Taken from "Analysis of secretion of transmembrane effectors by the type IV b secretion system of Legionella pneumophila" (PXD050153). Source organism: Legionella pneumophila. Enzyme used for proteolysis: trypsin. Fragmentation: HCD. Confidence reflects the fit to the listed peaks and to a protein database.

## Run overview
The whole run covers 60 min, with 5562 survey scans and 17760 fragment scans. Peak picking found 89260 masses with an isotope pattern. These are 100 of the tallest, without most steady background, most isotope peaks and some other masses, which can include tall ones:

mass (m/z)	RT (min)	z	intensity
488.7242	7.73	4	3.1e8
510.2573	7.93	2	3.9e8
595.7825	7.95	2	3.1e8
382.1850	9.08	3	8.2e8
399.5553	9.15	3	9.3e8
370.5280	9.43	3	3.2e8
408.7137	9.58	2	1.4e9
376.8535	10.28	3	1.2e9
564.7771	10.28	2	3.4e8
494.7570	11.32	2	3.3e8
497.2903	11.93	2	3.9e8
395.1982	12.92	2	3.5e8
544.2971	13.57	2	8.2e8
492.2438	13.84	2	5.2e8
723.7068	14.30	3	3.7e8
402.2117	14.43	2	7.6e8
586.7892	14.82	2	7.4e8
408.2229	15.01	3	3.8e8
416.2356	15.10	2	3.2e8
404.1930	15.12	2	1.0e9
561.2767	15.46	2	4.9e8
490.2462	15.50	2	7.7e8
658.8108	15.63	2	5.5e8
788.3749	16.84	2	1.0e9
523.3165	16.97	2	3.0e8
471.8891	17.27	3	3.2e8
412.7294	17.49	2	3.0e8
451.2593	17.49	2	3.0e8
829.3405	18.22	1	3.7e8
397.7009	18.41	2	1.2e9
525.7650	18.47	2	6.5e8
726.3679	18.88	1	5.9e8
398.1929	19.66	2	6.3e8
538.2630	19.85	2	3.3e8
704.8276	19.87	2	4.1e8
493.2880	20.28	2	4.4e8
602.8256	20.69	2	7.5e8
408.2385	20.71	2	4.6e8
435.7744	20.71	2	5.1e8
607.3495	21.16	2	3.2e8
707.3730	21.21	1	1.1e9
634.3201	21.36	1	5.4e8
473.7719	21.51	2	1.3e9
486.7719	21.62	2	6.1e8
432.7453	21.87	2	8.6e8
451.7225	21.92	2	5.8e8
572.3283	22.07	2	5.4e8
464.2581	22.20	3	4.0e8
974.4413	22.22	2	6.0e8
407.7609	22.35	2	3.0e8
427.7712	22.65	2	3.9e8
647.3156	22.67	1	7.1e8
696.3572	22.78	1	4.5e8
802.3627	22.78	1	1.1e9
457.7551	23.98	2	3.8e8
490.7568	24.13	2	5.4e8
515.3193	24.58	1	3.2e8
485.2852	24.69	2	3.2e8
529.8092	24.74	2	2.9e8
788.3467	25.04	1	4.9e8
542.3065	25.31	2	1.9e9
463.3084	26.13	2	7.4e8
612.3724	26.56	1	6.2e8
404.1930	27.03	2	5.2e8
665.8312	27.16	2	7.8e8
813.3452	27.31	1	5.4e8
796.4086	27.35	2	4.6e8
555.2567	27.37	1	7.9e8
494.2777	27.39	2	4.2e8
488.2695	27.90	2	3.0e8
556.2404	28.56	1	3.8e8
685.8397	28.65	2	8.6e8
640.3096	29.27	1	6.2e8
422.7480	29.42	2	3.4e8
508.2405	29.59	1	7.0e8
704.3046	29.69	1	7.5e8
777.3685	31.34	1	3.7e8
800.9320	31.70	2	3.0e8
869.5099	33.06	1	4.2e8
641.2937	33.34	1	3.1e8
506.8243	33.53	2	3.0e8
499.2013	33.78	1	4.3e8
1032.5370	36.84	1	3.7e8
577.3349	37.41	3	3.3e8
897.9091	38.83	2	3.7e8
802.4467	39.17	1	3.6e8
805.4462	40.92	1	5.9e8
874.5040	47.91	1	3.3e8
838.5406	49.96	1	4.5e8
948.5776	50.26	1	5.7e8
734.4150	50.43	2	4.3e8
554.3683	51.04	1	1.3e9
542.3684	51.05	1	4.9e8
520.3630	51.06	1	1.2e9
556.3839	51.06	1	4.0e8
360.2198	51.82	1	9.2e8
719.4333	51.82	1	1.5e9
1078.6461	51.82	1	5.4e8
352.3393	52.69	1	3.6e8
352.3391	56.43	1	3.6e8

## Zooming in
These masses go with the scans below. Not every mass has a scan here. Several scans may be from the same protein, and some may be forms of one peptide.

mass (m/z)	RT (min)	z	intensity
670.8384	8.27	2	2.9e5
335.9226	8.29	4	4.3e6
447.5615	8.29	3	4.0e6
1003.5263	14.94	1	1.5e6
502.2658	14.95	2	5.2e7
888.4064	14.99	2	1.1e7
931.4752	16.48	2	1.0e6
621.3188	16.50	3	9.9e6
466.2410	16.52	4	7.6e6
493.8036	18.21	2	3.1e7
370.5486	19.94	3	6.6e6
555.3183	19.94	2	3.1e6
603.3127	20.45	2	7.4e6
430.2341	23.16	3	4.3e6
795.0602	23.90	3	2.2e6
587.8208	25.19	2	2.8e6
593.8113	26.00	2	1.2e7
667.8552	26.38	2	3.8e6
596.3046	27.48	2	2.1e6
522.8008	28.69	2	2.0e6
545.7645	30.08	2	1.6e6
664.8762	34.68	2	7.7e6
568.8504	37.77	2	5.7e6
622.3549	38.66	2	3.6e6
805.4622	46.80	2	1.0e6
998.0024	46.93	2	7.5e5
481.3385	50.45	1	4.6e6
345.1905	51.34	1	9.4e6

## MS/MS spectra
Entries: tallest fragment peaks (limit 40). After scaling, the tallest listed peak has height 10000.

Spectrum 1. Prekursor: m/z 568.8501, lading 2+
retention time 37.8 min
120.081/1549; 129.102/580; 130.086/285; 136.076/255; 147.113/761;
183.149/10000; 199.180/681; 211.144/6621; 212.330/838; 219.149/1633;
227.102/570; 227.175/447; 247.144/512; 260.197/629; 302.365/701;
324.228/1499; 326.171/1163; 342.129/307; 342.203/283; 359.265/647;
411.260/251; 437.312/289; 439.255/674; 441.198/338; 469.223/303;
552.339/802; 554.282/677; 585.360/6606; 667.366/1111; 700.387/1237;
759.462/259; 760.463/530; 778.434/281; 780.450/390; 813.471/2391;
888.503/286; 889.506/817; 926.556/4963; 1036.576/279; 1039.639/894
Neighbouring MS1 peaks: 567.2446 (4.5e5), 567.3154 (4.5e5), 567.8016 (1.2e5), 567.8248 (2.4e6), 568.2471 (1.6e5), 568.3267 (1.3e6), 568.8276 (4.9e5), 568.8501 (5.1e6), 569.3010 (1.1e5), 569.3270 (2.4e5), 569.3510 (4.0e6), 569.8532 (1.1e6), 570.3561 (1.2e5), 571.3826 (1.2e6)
Identified fragments: 147.113 -> y1, 260.197 -> y2, 359.265 -> y3, 585.360 -> y5, 700.387 -> y6, 813.471 -> y7, 926.556 -> y8, 1039.639 -> y9, 211.144 -> b2, 324.228 -> b3, 437.312 -> b4, 552.339 -> b5, 778.434 -> b7, 129.102 -> y1-H2O, 130.086 -> y1-NH3, 183.149 -> a2, 199.180 -> internal-II-CO, 227.102 -> internal-PE, 227.175 -> internal-II, 326.171 -> internal-LDP, 342.129 -> internal-DPE, 342.203 -> internal-ILD, 439.255 -> internal-ILDP, 441.198 -> internal-DPEV
Rank 1: PIILDPEVLK 99%

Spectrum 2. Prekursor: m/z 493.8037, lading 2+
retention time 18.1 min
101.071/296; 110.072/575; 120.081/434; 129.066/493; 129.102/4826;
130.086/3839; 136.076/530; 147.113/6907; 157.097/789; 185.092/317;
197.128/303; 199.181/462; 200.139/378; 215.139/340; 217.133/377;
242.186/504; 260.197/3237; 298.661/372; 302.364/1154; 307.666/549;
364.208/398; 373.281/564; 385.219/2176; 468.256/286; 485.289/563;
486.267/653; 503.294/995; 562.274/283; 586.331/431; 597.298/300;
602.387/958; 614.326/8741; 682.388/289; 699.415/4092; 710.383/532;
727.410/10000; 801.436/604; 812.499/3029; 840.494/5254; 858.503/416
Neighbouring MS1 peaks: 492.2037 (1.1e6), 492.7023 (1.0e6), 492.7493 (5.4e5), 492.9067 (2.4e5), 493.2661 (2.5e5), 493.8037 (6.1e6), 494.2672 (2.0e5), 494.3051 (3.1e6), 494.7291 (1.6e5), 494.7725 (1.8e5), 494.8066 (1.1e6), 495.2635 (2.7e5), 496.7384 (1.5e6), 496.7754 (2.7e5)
Identified fragments: 147.113 -> y1, 260.197 -> y2, 373.281 -> y3, 486.267 -> b4, 614.326 -> b5, 307.666 -> b5²⁺, 727.410 -> b6, 364.208 -> b6²⁺, 840.494 -> b7, 129.102 -> y1-H2O, 130.086 -> y1-NH3, 242.186 -> y2-H2O, 468.256 -> b4-H2O, 597.298 -> b5-NH3, 298.661 -> b5-H2O²⁺, 710.383 -> b6-NH3, 586.331 -> a5, 699.415 -> a6, 812.499 -> a7, 485.289 -> precursor-NH3²⁺, 101.071 -> imm. Q
Rank 1: RIESQILK 95%

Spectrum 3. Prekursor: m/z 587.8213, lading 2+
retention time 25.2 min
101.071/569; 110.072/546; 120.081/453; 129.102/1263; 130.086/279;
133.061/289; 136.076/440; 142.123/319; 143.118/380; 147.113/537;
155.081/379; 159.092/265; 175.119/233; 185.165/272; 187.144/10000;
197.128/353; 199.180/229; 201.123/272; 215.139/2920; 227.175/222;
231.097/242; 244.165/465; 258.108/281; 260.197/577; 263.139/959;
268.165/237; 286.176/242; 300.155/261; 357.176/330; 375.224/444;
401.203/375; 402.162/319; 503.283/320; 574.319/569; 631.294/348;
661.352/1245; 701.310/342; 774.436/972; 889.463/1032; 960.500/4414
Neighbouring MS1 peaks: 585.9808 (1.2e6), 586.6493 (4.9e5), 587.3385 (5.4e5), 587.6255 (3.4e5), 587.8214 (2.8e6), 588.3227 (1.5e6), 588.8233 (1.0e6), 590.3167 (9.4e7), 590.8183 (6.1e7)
Identified fragments: 147.113 -> y1, 260.197 -> y2, 375.224 -> y3, 503.283 -> y4, 574.319 -> y5, 661.352 -> y6, 774.436 -> y7, 889.463 -> y8, 960.500 -> y9, 215.139 -> b2, 286.176 -> b3, 401.203 -> b4, 129.102 -> y1-H2O, 130.086 -> y1-NH3, 197.128 -> b2-H2O, 268.165 -> b3-H2O, 187.144 -> a2, 201.123 -> internal-LS, 300.155 -> internal-IAD, 357.176 -> internal-QDL, 402.162 -> internal-SAQD, 101.071 -> imm. Q
Rank 1: TIADLSAQDLK 99%

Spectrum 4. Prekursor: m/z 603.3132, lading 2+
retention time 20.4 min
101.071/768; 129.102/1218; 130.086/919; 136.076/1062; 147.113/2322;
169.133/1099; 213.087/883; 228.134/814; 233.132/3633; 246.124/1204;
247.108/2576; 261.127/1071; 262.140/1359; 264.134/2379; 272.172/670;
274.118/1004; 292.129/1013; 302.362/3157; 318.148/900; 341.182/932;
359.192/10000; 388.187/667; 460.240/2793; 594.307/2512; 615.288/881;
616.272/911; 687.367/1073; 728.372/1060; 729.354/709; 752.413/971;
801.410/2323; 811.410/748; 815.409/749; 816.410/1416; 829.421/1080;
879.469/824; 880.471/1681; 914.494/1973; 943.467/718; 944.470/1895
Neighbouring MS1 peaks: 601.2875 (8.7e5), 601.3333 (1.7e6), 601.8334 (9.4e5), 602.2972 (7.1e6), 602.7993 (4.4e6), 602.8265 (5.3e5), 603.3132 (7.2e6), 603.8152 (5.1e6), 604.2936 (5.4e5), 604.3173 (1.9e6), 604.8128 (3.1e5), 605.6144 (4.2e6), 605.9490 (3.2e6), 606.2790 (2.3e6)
Identified fragments: 147.113 -> y1, 262.140 -> y2, 359.192 -> y3, 460.240 -> y4, 687.367 -> y6, 801.410 -> y7, 914.494 -> y8, 292.129 -> b2, 129.102 -> y1-H2O, 130.086 -> y1-NH3, 341.182 -> y3-H2O, 274.118 -> b2-H2O, 388.187 -> b3-NH3, 615.288 -> b5-H2O, 616.272 -> b5-NH3, 728.372 -> b6-H2O, 729.354 -> b6-NH3, 829.421 -> b7-H2O, 101.071 -> a1, 264.134 -> a2, 594.307 -> precursor-H2O²⁺, 213.087 -> internal-PD, 228.134 -> internal-LN, 136.076 -> imm. Y
Rank 1: QYLNNLTPDK 99%

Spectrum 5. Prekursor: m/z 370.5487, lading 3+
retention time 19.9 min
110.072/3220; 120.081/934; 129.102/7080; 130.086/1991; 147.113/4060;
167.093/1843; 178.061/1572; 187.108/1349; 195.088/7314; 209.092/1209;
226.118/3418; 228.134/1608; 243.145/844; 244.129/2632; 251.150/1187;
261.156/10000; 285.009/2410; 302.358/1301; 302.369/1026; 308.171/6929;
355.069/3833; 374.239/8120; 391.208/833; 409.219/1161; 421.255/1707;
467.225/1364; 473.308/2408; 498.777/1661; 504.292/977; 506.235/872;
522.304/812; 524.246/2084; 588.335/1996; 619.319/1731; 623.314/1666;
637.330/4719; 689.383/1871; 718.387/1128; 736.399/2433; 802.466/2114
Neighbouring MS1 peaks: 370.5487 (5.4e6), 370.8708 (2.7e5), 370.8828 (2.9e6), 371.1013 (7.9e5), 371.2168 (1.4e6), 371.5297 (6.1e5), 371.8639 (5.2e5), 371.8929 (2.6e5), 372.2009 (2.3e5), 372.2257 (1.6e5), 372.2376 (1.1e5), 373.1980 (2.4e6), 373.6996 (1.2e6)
Identified fragments: 147.113 -> y1, 261.156 -> y2, 374.239 -> y3, 473.308 -> y4, 588.335 -> y5, 689.383 -> y6, 802.466 -> y7, 498.777 -> y9²⁺, 308.171 -> b3, 421.255 -> b4, 522.304 -> b5, 637.330 -> b6, 736.399 -> b7, 129.102 -> y1-H2O, 130.086 -> y1-NH3, 243.145 -> y2-H2O, 244.129 -> y2-NH3, 504.292 -> b5-H2O, 619.319 -> b6-H2O, 718.387 -> b7-H2O, 167.093 -> internal-GH-CO, 195.088 -> internal-GH, 228.134 -> internal-IN, 251.150 -> internal-HL, 409.219 -> internal-GHLT, 467.225 -> internal-HLTD, 110.072 -> imm. H
Rank 1: LGHLTDVINK 99%

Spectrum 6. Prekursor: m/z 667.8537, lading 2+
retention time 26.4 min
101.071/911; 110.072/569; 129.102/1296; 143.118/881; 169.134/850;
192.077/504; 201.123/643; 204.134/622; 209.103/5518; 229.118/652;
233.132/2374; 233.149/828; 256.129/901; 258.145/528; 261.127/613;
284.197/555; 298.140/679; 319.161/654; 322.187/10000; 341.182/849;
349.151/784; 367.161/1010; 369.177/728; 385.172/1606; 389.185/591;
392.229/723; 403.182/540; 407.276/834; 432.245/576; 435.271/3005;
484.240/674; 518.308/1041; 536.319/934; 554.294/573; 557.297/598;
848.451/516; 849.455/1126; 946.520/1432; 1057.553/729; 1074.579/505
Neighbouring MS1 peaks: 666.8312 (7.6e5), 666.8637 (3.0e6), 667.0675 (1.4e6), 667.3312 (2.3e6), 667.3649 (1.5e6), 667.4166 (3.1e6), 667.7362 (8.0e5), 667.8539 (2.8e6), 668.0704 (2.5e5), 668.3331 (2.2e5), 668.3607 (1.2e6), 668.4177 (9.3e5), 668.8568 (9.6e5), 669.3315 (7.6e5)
Identified fragments: 204.134 -> y2, 319.161 -> y3, 432.245 -> y4, 946.520 -> y10, 1074.579 -> y11, 261.127 -> b2, 389.185 -> b3, 129.102 -> y1-H2O, 1057.553 -> y11-NH3, 233.132 -> a2, 101.071 -> imm. Q
Rank 1: M[Oxidation]LQGSGSLLLDGK 90%

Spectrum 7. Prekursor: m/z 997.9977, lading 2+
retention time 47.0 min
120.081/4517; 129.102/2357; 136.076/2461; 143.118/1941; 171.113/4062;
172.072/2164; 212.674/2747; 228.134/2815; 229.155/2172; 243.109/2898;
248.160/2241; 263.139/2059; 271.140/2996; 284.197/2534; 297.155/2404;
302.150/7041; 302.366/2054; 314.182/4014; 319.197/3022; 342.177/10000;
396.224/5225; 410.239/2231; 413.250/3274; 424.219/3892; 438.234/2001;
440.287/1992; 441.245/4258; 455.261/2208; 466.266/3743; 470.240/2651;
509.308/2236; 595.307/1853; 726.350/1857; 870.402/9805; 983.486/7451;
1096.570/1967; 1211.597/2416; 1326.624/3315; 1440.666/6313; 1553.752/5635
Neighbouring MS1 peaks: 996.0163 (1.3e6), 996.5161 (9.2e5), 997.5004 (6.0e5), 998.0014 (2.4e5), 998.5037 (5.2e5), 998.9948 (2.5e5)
Identified fragments: 248.160 -> y2, 319.197 -> y3, 466.266 -> y4, 595.307 -> y5, 726.350 -> y6, 870.402 -> y8, 983.486 -> y9, 1096.570 -> y10, 1211.597 -> y11, 1326.624 -> y12, 1440.666 -> y13, 1553.752 -> y14, 171.113 -> b2, 228.134 -> b3, 342.177 -> b4, 441.245 -> b5, 129.102 -> y1-H2O, 424.219 -> b5-NH3, 143.118 -> a2, 314.182 -> a4, 413.250 -> a5, 172.072 -> internal-GN, 243.109 -> internal-AGN, 271.140 -> internal-GNV, 284.197 -> internal-ILG, 120.081 -> imm. F
Rank 1: VAGNVLNDDILGSMEFATK with an M+1 precursor 99%

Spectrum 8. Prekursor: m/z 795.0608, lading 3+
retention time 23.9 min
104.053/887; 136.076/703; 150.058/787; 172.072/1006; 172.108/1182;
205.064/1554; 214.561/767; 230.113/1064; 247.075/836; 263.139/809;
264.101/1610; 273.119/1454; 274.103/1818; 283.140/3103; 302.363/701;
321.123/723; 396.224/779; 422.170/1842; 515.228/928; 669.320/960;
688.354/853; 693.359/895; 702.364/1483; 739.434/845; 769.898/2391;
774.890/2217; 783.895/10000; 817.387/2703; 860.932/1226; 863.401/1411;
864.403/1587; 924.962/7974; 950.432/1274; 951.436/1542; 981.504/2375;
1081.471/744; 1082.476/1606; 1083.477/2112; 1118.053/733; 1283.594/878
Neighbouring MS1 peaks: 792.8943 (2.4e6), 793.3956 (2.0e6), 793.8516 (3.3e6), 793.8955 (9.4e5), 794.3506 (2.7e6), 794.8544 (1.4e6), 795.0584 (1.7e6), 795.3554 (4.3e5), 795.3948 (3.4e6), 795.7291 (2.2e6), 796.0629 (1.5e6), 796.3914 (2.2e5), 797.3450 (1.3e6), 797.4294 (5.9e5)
Identified fragments: none
Rank 1: unidentified

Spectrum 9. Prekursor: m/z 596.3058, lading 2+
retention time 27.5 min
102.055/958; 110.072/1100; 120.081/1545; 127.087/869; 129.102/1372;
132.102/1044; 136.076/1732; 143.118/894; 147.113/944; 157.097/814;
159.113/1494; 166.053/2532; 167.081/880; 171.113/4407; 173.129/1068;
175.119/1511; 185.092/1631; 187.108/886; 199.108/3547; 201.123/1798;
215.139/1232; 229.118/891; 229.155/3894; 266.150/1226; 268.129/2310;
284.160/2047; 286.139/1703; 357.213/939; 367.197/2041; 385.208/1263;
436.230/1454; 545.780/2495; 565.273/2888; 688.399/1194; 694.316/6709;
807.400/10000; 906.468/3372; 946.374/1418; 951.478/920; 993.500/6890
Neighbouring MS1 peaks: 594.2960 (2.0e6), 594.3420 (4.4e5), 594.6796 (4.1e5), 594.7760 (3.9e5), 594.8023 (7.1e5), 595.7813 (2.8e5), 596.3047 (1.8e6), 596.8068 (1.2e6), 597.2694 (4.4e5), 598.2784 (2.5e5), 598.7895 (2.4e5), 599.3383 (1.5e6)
Identified fragments: 175.119 -> y1, 436.230 -> y3, 565.273 -> y4, 694.316 -> y5, 807.400 -> y6, 906.468 -> y7, 993.500 -> y8, 545.780 -> y9²⁺, 199.108 -> b2, 286.139 -> b3, 385.208 -> b4, 268.129 -> b3-H2O, 367.197 -> b4-H2O, 171.113 -> a2, 357.213 -> a4, 157.097 -> internal-PS-CO, 159.113 -> internal-SV-CO, 167.081 -> internal-PS-H2O, 185.092 -> internal-PS, 187.108 -> internal-SV, 266.150 -> internal-PSV-H2O, 284.160 -> internal-PSV, 102.055 -> imm. E, 120.081 -> imm. F
Rank 1: TPSVIEEFNR 99%

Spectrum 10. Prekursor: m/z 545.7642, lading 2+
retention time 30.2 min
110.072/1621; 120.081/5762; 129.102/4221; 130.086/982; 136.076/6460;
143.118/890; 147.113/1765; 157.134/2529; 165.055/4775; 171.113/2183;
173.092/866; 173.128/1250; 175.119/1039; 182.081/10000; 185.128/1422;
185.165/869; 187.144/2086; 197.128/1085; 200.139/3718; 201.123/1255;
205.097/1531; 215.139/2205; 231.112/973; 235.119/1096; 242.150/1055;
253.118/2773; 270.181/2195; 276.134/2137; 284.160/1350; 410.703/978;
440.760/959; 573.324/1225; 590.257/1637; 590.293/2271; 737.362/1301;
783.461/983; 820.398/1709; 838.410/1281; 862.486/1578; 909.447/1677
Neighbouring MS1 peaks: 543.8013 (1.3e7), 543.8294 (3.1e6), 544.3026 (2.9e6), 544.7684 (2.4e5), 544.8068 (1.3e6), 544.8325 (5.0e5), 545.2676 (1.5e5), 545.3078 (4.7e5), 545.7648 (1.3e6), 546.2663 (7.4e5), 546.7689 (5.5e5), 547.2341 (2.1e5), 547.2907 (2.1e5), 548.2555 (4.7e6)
Identified fragments: 182.081 -> y1, 253.118 -> y2, 590.293 -> b5, 737.362 -> b6, 838.410 -> b7, 909.447 -> b8, 820.398 -> b7-H2O, 410.703 -> b7-H2O²⁺, 120.081 -> imm. F, 136.076 -> imm. Y
Rank 1: KGEFQFTAY 99%

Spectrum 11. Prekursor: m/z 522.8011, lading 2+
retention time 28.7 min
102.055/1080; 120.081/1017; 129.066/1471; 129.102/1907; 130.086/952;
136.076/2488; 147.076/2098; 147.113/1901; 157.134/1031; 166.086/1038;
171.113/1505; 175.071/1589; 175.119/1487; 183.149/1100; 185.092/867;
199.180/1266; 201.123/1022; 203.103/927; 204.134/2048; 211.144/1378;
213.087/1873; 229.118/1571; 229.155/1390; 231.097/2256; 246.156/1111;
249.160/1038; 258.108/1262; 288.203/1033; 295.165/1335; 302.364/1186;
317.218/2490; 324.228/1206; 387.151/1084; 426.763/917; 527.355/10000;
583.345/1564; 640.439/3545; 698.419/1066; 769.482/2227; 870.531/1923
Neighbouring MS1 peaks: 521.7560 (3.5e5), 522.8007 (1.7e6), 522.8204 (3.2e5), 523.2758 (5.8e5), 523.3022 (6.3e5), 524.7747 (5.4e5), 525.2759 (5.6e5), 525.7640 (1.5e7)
Identified fragments: 147.113 -> y1, 204.134 -> y2, 317.218 -> y3, 527.355 -> y5, 640.439 -> y6, 769.482 -> y7, 870.531 -> y8, 175.071 -> b2, 129.102 -> y1-H2O, 130.086 -> y1-NH3, 426.763 -> y8-H2O²⁺, 258.108 -> b3-H2O, 387.151 -> b4-H2O, 147.076 -> a2, 171.113 -> internal-LG, 183.149 -> internal-IP-CO, 203.103 -> internal-TE-CO, 211.144 -> internal-IP, 213.087 -> internal-TE-H2O, 231.097 -> internal-TE, 324.228 -> internal-IPI, 102.055 -> imm. E
Rank 1: SSTEIPILGK 99%

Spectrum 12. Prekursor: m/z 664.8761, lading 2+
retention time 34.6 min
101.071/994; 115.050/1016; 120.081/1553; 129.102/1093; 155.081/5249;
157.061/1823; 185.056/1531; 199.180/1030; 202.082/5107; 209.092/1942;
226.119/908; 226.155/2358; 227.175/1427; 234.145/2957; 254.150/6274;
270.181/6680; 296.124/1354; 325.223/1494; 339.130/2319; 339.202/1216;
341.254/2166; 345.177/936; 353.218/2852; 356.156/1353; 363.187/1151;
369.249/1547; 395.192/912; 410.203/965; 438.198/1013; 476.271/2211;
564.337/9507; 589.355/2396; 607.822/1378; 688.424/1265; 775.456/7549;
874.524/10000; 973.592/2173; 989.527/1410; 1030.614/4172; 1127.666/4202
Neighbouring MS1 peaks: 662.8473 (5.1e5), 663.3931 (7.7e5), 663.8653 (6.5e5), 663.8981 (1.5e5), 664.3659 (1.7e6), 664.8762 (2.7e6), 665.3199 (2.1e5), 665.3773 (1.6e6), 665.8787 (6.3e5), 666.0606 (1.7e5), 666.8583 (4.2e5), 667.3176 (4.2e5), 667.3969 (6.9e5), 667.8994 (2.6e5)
Identified fragments: 234.145 -> y2, 363.187 -> y3, 476.271 -> y4, 589.355 -> y5, 688.424 -> y6, 775.456 -> y7, 874.524 -> y8, 973.592 -> y9, 1030.614 -> y10, 1127.666 -> y11, 564.337 -> y11²⁺, 202.082 -> b2, 356.156 -> b4, 129.102 -> y1-H2O, 345.177 -> y3-H2O, 185.056 -> b2-NH3, 339.130 -> b4-NH3, 438.198 -> b5-NH3, 155.081 -> internal-PG, 199.180 -> internal-IL-CO, 227.175 -> internal-IL, 254.150 -> internal-PGV, 353.218 -> internal-PGVV
Rank 1: SNPGVVSVILESK 99%

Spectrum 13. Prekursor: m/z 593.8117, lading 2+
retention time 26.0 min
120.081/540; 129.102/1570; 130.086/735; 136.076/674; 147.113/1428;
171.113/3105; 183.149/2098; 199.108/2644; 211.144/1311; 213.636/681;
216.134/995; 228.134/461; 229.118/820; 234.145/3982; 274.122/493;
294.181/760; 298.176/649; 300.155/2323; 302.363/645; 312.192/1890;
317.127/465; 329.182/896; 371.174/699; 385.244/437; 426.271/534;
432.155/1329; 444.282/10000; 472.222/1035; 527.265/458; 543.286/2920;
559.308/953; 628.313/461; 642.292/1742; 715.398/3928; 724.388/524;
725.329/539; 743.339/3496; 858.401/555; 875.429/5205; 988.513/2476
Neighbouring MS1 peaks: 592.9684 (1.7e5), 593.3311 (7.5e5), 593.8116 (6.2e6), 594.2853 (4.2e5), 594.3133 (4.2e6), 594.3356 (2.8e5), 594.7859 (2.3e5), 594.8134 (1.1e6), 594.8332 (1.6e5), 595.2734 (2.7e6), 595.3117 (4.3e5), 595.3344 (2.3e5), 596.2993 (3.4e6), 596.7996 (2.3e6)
Identified fragments: 147.113 -> y1, 234.145 -> y2, 444.282 -> y4, 559.308 -> y5, 715.398 -> y7, 875.429 -> y8, 988.513 -> y9, 543.286 -> y10²⁺, 199.108 -> b2, 312.192 -> b3, 472.222 -> b4, 628.313 -> b6, 743.339 -> b7, 129.102 -> y1-H2O, 130.086 -> y1-NH3, 216.134 -> y2-H2O, 426.271 -> y4-H2O, 858.401 -> y8-NH3, 294.181 -> b3-H2O, 725.329 -> b7-H2O, 171.113 -> a2, 183.149 -> internal-PL-CO, 211.144 -> internal-PL, 274.122 -> internal-LC[Carbamidomethyl], 298.176 -> internal-PLS, 317.127 -> internal-C[Carbamidomethyl]GV, 371.174 -> internal-PLC[Carbamidomethyl], 432.155 -> internal-C[Carbamidomethyl]GVD, 527.265 -> internal-PLC[Carbamidomethyl]GV, 642.292 -> internal-PLC[Carbamidomethyl]GVD
Rank 1: TPLC[Carbamidomethyl]GVDPLSK 99%

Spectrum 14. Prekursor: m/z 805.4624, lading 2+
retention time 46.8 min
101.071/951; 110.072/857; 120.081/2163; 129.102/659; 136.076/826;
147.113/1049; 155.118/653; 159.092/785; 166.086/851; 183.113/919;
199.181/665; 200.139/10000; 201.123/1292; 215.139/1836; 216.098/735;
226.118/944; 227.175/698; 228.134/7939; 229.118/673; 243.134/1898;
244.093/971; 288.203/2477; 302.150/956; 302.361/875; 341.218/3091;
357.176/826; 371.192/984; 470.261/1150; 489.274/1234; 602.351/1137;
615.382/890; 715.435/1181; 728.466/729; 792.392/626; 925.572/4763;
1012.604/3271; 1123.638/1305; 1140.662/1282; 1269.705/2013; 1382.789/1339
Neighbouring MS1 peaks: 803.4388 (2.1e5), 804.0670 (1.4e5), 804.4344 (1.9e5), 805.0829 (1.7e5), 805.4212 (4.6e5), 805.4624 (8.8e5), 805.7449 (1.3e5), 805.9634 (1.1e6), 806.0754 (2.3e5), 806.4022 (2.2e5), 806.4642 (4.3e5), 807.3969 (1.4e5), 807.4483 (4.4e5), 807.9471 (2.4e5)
Identified fragments: 147.113 -> y1, 602.351 -> y5, 715.435 -> y6, 925.572 -> y8, 1012.604 -> y9, 1140.662 -> y10, 1269.705 -> y11, 1382.789 -> y12, 228.134 -> b2, 341.218 -> b3, 470.261 -> b4, 129.102 -> y1-H2O, 1123.638 -> y10-NH3, 200.139 -> a2, 199.181 -> internal-IL-CO, 215.139 -> internal-LE-CO, 216.098 -> internal-QS, 227.175 -> internal-IL, 243.134 -> internal-LE, 244.093 -> internal-NE, 357.176 -> internal-LNE, 371.192 -> internal-LEQ, 101.071 -> imm. Q
Rank 1: NILEQSPILNELVK 99%

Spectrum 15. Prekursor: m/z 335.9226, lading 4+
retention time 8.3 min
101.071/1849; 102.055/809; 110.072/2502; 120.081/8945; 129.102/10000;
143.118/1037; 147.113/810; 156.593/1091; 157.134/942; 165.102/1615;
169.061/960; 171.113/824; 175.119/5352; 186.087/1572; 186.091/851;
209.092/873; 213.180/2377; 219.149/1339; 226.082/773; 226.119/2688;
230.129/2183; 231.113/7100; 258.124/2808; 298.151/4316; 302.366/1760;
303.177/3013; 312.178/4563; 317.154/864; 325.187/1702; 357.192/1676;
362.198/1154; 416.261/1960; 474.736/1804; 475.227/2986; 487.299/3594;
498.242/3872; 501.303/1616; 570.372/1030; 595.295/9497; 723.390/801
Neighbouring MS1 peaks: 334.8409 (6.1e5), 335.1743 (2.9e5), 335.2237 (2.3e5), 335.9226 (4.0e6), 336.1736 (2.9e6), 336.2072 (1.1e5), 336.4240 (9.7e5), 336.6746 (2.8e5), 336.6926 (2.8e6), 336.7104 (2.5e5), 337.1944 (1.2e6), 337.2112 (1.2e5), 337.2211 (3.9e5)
Identified fragments: 175.119 -> y1, 312.178 -> y2, 156.593 -> y2²⁺, 498.242 -> y4, 595.295 -> y5, 298.151 -> y5²⁺, 723.390 -> y6, 362.198 -> y6²⁺, 474.736 -> y8-H2O²⁺, 475.227 -> y8-NH3²⁺, 258.124 -> b2-H2O, 357.192 -> b3-H2O, 101.071 -> a1, 102.055 -> imm. E, 110.072 -> imm. H, 120.081 -> imm. F
Rank 1: QFVQDKPGEHR 99%

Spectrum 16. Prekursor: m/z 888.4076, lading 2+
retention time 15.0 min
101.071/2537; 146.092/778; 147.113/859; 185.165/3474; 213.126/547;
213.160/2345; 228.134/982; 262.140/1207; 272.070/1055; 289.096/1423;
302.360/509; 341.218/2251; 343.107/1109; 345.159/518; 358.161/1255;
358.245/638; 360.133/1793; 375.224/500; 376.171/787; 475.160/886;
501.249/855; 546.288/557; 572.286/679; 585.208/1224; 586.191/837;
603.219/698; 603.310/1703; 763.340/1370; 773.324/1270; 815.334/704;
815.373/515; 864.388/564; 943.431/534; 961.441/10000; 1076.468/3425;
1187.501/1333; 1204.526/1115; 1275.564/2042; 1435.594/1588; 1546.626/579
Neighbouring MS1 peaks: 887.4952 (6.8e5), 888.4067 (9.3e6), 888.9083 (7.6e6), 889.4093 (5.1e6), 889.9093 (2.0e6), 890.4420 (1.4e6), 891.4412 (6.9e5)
Identified fragments: 147.113 -> y1, 262.140 -> y2, 375.224 -> y3, 546.288 -> y5, 603.310 -> y6, 763.340 -> y7, 864.388 -> y8, 961.441 -> y9, 1076.468 -> y10, 1204.526 -> y11, 1275.564 -> y12, 1435.594 -> y13, 213.160 -> b2, 341.218 -> b3, 501.249 -> b4, 572.286 -> b5, 815.373 -> b7, 943.431 -> y9-H2O, 1187.501 -> y11-NH3, 1546.626 -> y14-NH3, 773.324 -> y14-H2O²⁺, 185.165 -> a2, 228.134 -> internal-VQ, 289.096 -> internal-QC[Carbamidomethyl], 360.133 -> internal-QC[Carbamidomethyl]A, 475.160 -> internal-C[Carbamidomethyl]AQD, 101.071 -> imm. Q
Rank 1: IVQC[Carbamidomethyl]AQDPTC[Carbamidomethyl]GGNLDK 99%

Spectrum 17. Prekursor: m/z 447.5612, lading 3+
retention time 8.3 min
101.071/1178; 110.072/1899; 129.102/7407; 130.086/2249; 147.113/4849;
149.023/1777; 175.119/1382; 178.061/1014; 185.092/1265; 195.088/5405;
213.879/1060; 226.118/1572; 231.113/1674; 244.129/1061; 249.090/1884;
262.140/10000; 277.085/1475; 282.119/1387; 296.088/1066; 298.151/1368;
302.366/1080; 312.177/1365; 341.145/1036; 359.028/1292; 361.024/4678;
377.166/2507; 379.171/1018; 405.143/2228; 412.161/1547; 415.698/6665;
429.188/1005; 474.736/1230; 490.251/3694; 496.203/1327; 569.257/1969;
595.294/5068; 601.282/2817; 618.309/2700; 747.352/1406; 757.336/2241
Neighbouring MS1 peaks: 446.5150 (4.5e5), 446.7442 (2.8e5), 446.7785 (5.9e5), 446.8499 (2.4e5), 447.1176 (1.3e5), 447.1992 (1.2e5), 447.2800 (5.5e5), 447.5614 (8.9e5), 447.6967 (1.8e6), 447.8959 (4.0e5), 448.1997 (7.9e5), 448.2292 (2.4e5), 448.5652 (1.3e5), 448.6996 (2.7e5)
Identified fragments: 175.119 -> y1, 312.177 -> y2, 595.294 -> y5, 298.151 -> y5²⁺, 474.736 -> y8-H2O²⁺, 101.071 -> a1, 110.072 -> imm. H
Rank 1: QFVQDKPGEHR 45%; else SKAEAESLYQSK 5%
The fragments do not clearly separate these candidates.

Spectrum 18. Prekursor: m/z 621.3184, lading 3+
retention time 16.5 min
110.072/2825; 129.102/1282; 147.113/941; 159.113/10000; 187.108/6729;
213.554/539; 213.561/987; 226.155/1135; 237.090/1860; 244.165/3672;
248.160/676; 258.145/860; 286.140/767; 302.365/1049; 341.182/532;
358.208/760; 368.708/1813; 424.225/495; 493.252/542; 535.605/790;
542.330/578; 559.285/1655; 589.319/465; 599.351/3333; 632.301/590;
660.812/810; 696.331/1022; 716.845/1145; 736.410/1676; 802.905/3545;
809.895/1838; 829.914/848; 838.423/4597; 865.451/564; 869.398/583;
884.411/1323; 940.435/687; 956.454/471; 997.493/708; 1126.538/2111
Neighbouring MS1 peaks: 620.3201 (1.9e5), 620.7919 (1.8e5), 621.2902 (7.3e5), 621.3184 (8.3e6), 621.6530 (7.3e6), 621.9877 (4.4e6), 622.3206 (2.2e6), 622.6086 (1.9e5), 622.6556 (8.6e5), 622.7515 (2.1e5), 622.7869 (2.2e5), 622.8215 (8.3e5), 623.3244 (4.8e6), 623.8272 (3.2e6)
Identified fragments: 147.113 -> y1, 244.165 -> y2, 358.208 -> y3, 542.330 -> y5, 599.351 -> y6, 736.410 -> y7, 368.708 -> y7²⁺, 865.451 -> y8, 802.905 -> y14²⁺, 535.605 -> y14³⁺, 838.423 -> y15²⁺, 559.285 -> y15³⁺, 187.108 -> b2, 258.145 -> b3, 884.411 -> b8, 997.493 -> b9, 1126.538 -> b10, 632.301 -> b11²⁺, 660.812 -> b12²⁺, 696.331 -> b13²⁺, 809.895 -> b15²⁺, 129.102 -> y1-H2O, 226.155 -> y2-H2O, 341.182 -> y3-NH3, 424.225 -> y8-H2O²⁺, 829.914 -> y15-NH3²⁺, 159.113 -> a2, 110.072 -> imm. H
Rank 1: SVAPDREEIEHGALNPK 99%

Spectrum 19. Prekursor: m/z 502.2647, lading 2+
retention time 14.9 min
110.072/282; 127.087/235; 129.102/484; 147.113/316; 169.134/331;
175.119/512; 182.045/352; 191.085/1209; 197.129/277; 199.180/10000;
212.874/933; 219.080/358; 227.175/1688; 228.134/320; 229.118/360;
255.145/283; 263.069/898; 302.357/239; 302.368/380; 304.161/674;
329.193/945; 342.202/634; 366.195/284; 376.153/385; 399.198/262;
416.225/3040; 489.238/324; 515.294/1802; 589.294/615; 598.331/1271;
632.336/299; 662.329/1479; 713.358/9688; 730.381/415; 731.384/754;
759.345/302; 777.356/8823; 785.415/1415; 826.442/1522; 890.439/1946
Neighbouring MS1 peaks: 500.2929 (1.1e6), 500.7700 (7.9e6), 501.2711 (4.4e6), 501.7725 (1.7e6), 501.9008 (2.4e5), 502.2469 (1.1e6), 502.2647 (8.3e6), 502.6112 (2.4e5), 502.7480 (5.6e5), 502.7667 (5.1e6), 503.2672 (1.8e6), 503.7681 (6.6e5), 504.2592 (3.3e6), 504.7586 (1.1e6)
Identified fragments: 175.119 -> y1, 329.193 -> y3, 416.225 -> y4, 515.294 -> y5, 662.329 -> y6, 777.356 -> y7, 890.439 -> y8, 227.175 -> b2, 342.202 -> b3, 489.238 -> b4, 255.145 -> y2-NH3, 399.198 -> y4-NH3, 598.331 -> y6-CH4SO, 713.358 -> y7-CH4SO, 759.345 -> y7-H2O, 826.442 -> y8-CH4SO, 199.180 -> a2, 229.118 -> internal-ID, 263.069 -> internal-DM[Oxidation], 376.153 -> internal-IDM[Oxidation]
Rank 1: IIDM[Oxidation]VSGPR 99%

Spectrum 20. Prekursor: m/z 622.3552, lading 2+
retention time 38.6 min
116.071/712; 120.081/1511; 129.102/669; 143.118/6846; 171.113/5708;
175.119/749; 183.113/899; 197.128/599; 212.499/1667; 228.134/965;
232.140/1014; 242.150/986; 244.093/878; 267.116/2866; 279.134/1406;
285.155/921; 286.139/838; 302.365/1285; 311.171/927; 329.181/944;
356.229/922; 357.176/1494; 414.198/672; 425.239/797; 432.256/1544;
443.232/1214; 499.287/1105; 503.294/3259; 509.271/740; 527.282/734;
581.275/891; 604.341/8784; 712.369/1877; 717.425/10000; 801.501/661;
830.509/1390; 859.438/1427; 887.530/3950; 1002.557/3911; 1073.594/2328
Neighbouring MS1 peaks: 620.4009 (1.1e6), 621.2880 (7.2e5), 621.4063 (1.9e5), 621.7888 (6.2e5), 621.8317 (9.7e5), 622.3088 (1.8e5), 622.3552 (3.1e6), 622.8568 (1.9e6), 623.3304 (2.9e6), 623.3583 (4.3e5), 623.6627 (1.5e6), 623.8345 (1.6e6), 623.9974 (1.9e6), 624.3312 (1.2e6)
Identified fragments: 175.119 -> y1, 232.140 -> y2, 432.256 -> y4, 503.294 -> y5, 604.341 -> y6, 717.425 -> y7, 830.509 -> y8, 887.530 -> y9, 1002.557 -> y10, 1073.594 -> y11, 171.113 -> b2, 242.150 -> b3, 357.176 -> b4, 414.198 -> b5, 527.282 -> b6, 509.271 -> b6-H2O, 143.118 -> a2, 329.181 -> a4, 499.287 -> a6, 244.093 -> internal-ADG, 286.139 -> internal-DGL
Rank 1: GLADGLLTASIGR 99%

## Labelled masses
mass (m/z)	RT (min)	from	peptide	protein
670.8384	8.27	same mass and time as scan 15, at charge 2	QFVQDKPGEHR	Lysosomal dipeptide transporter MFSD1 (A0A2S6FBV6)
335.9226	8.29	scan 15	QFVQDKPGEHR	Lysosomal dipeptide transporter MFSD1 (A0A2S6FBV6)
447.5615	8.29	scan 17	QFVQDKPGEHR (only a guess)	Lysosomal dipeptide transporter MFSD1 (A0A2S6FBV6), if the peptide is right
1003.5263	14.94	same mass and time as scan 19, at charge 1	IIDM[Oxidation]VSGPR	Lysosomal dipeptide transporter MFSD1 (A0A2S6FBV6)
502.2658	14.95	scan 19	IIDM[Oxidation]VSGPR	Lysosomal dipeptide transporter MFSD1 (A0A2S6FBV6)
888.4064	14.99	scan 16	IVQC[Carbamidomethyl]AQDPTC[Carbamidomethyl]GGNLDK	peptidoglycan lytic exotransglycosylase (A0AAN5PDT8)
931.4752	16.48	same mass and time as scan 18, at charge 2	SVAPDREEIEHGALNPK	peptidoglycan lytic exotransglycosylase (A0AAN5PDT8)
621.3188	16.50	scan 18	SVAPDREEIEHGALNPK	peptidoglycan lytic exotransglycosylase (A0AAN5PDT8)
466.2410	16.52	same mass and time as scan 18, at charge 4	SVAPDREEIEHGALNPK	peptidoglycan lytic exotransglycosylase (A0AAN5PDT8)
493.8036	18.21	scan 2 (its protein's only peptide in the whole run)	RIESQILK	Uncharacterized protein (A0AAN5PIY3) (rests on one peptide)
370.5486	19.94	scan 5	LGHLTDVINK	Carbonic anhydrase (A0A2S6EMK1)
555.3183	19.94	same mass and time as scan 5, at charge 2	LGHLTDVINK	Carbonic anhydrase (A0A2S6EMK1)
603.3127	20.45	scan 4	QYLNNLTPDK	peptidoglycan lytic exotransglycosylase (A0AAN5PDT8)
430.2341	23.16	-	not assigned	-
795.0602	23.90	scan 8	not assigned	-
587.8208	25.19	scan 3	TIADLSAQDLK	NAD-dependent ubiquitin ligase (A0AAN5PKN9)
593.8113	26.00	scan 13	TPLC[Carbamidomethyl]GVDPLSK	peptidoglycan lytic exotransglycosylase (A0AAN5PDT8)
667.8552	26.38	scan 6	M[Oxidation]LQGSGSLLLDGK	peptidoglycan lytic exotransglycosylase (A0AAN5PDT8)
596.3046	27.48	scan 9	TPSVIEEFNR	lem27
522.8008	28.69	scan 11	SSTEIPILGK	Carbonic anhydrase (A0A2S6EMK1)
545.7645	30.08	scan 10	KGEFQFTAY	peptidoglycan lytic exotransglycosylase (A0AAN5PDT8)
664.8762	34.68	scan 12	SNPGVVSVILESK	peptidoglycan lytic exotransglycosylase (A0AAN5PDT8)
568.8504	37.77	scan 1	PIILDPEVLK	NAD-dependent ubiquitin ligase (A0AAN5PKN9)
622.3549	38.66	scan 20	GLADGLLTASIGR	Lysosomal dipeptide transporter MFSD1 (A0A2S6FBV6)
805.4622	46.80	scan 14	NILEQSPILNELVK	Carbonic anhydrase (A0A2S6EMK1)
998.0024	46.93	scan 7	VAGNVLNDDILGSMEFATK with an M+1 precursor	Carbonic anhydrase (A0A2S6EMK1)
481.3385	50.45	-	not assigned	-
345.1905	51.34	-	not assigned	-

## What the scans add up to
- Scans 1 and 3: 2 peptides of NAD-dependent ubiquitin ligase (JBJ86_15575, A0AAN5PKN9). These scans cover residues 2-11 and 100-110 of its 373 residues.
- Scans 4, 6, 10, 12, 13, 16 and 18: 7 peptides of peptidoglycan lytic exotransglycosylase (JBJ86_00200, A0AAN5PDT8). These scans cover residues 156-164, 186-198, 204-214, 229-245, 261-273, 293-308 and 344-353 of its 457 residues.
- Scans 5, 7, 11 and 14: 4 peptides of Carbonic anhydrase (cynT_3, A0A2S6EMK1). These scans cover residues 25-34, 113-131, 158-167 and 204-217 of its 246 residues.
- Scans 15, 19 and 20: 3 peptides of Lysosomal dipeptide transporter MFSD1 (uhpC_1, A0A2S6FBV6). These scans cover residues 103-115, 193-203 and 376-384 of its 427 residues. Scan 17 may belong here too.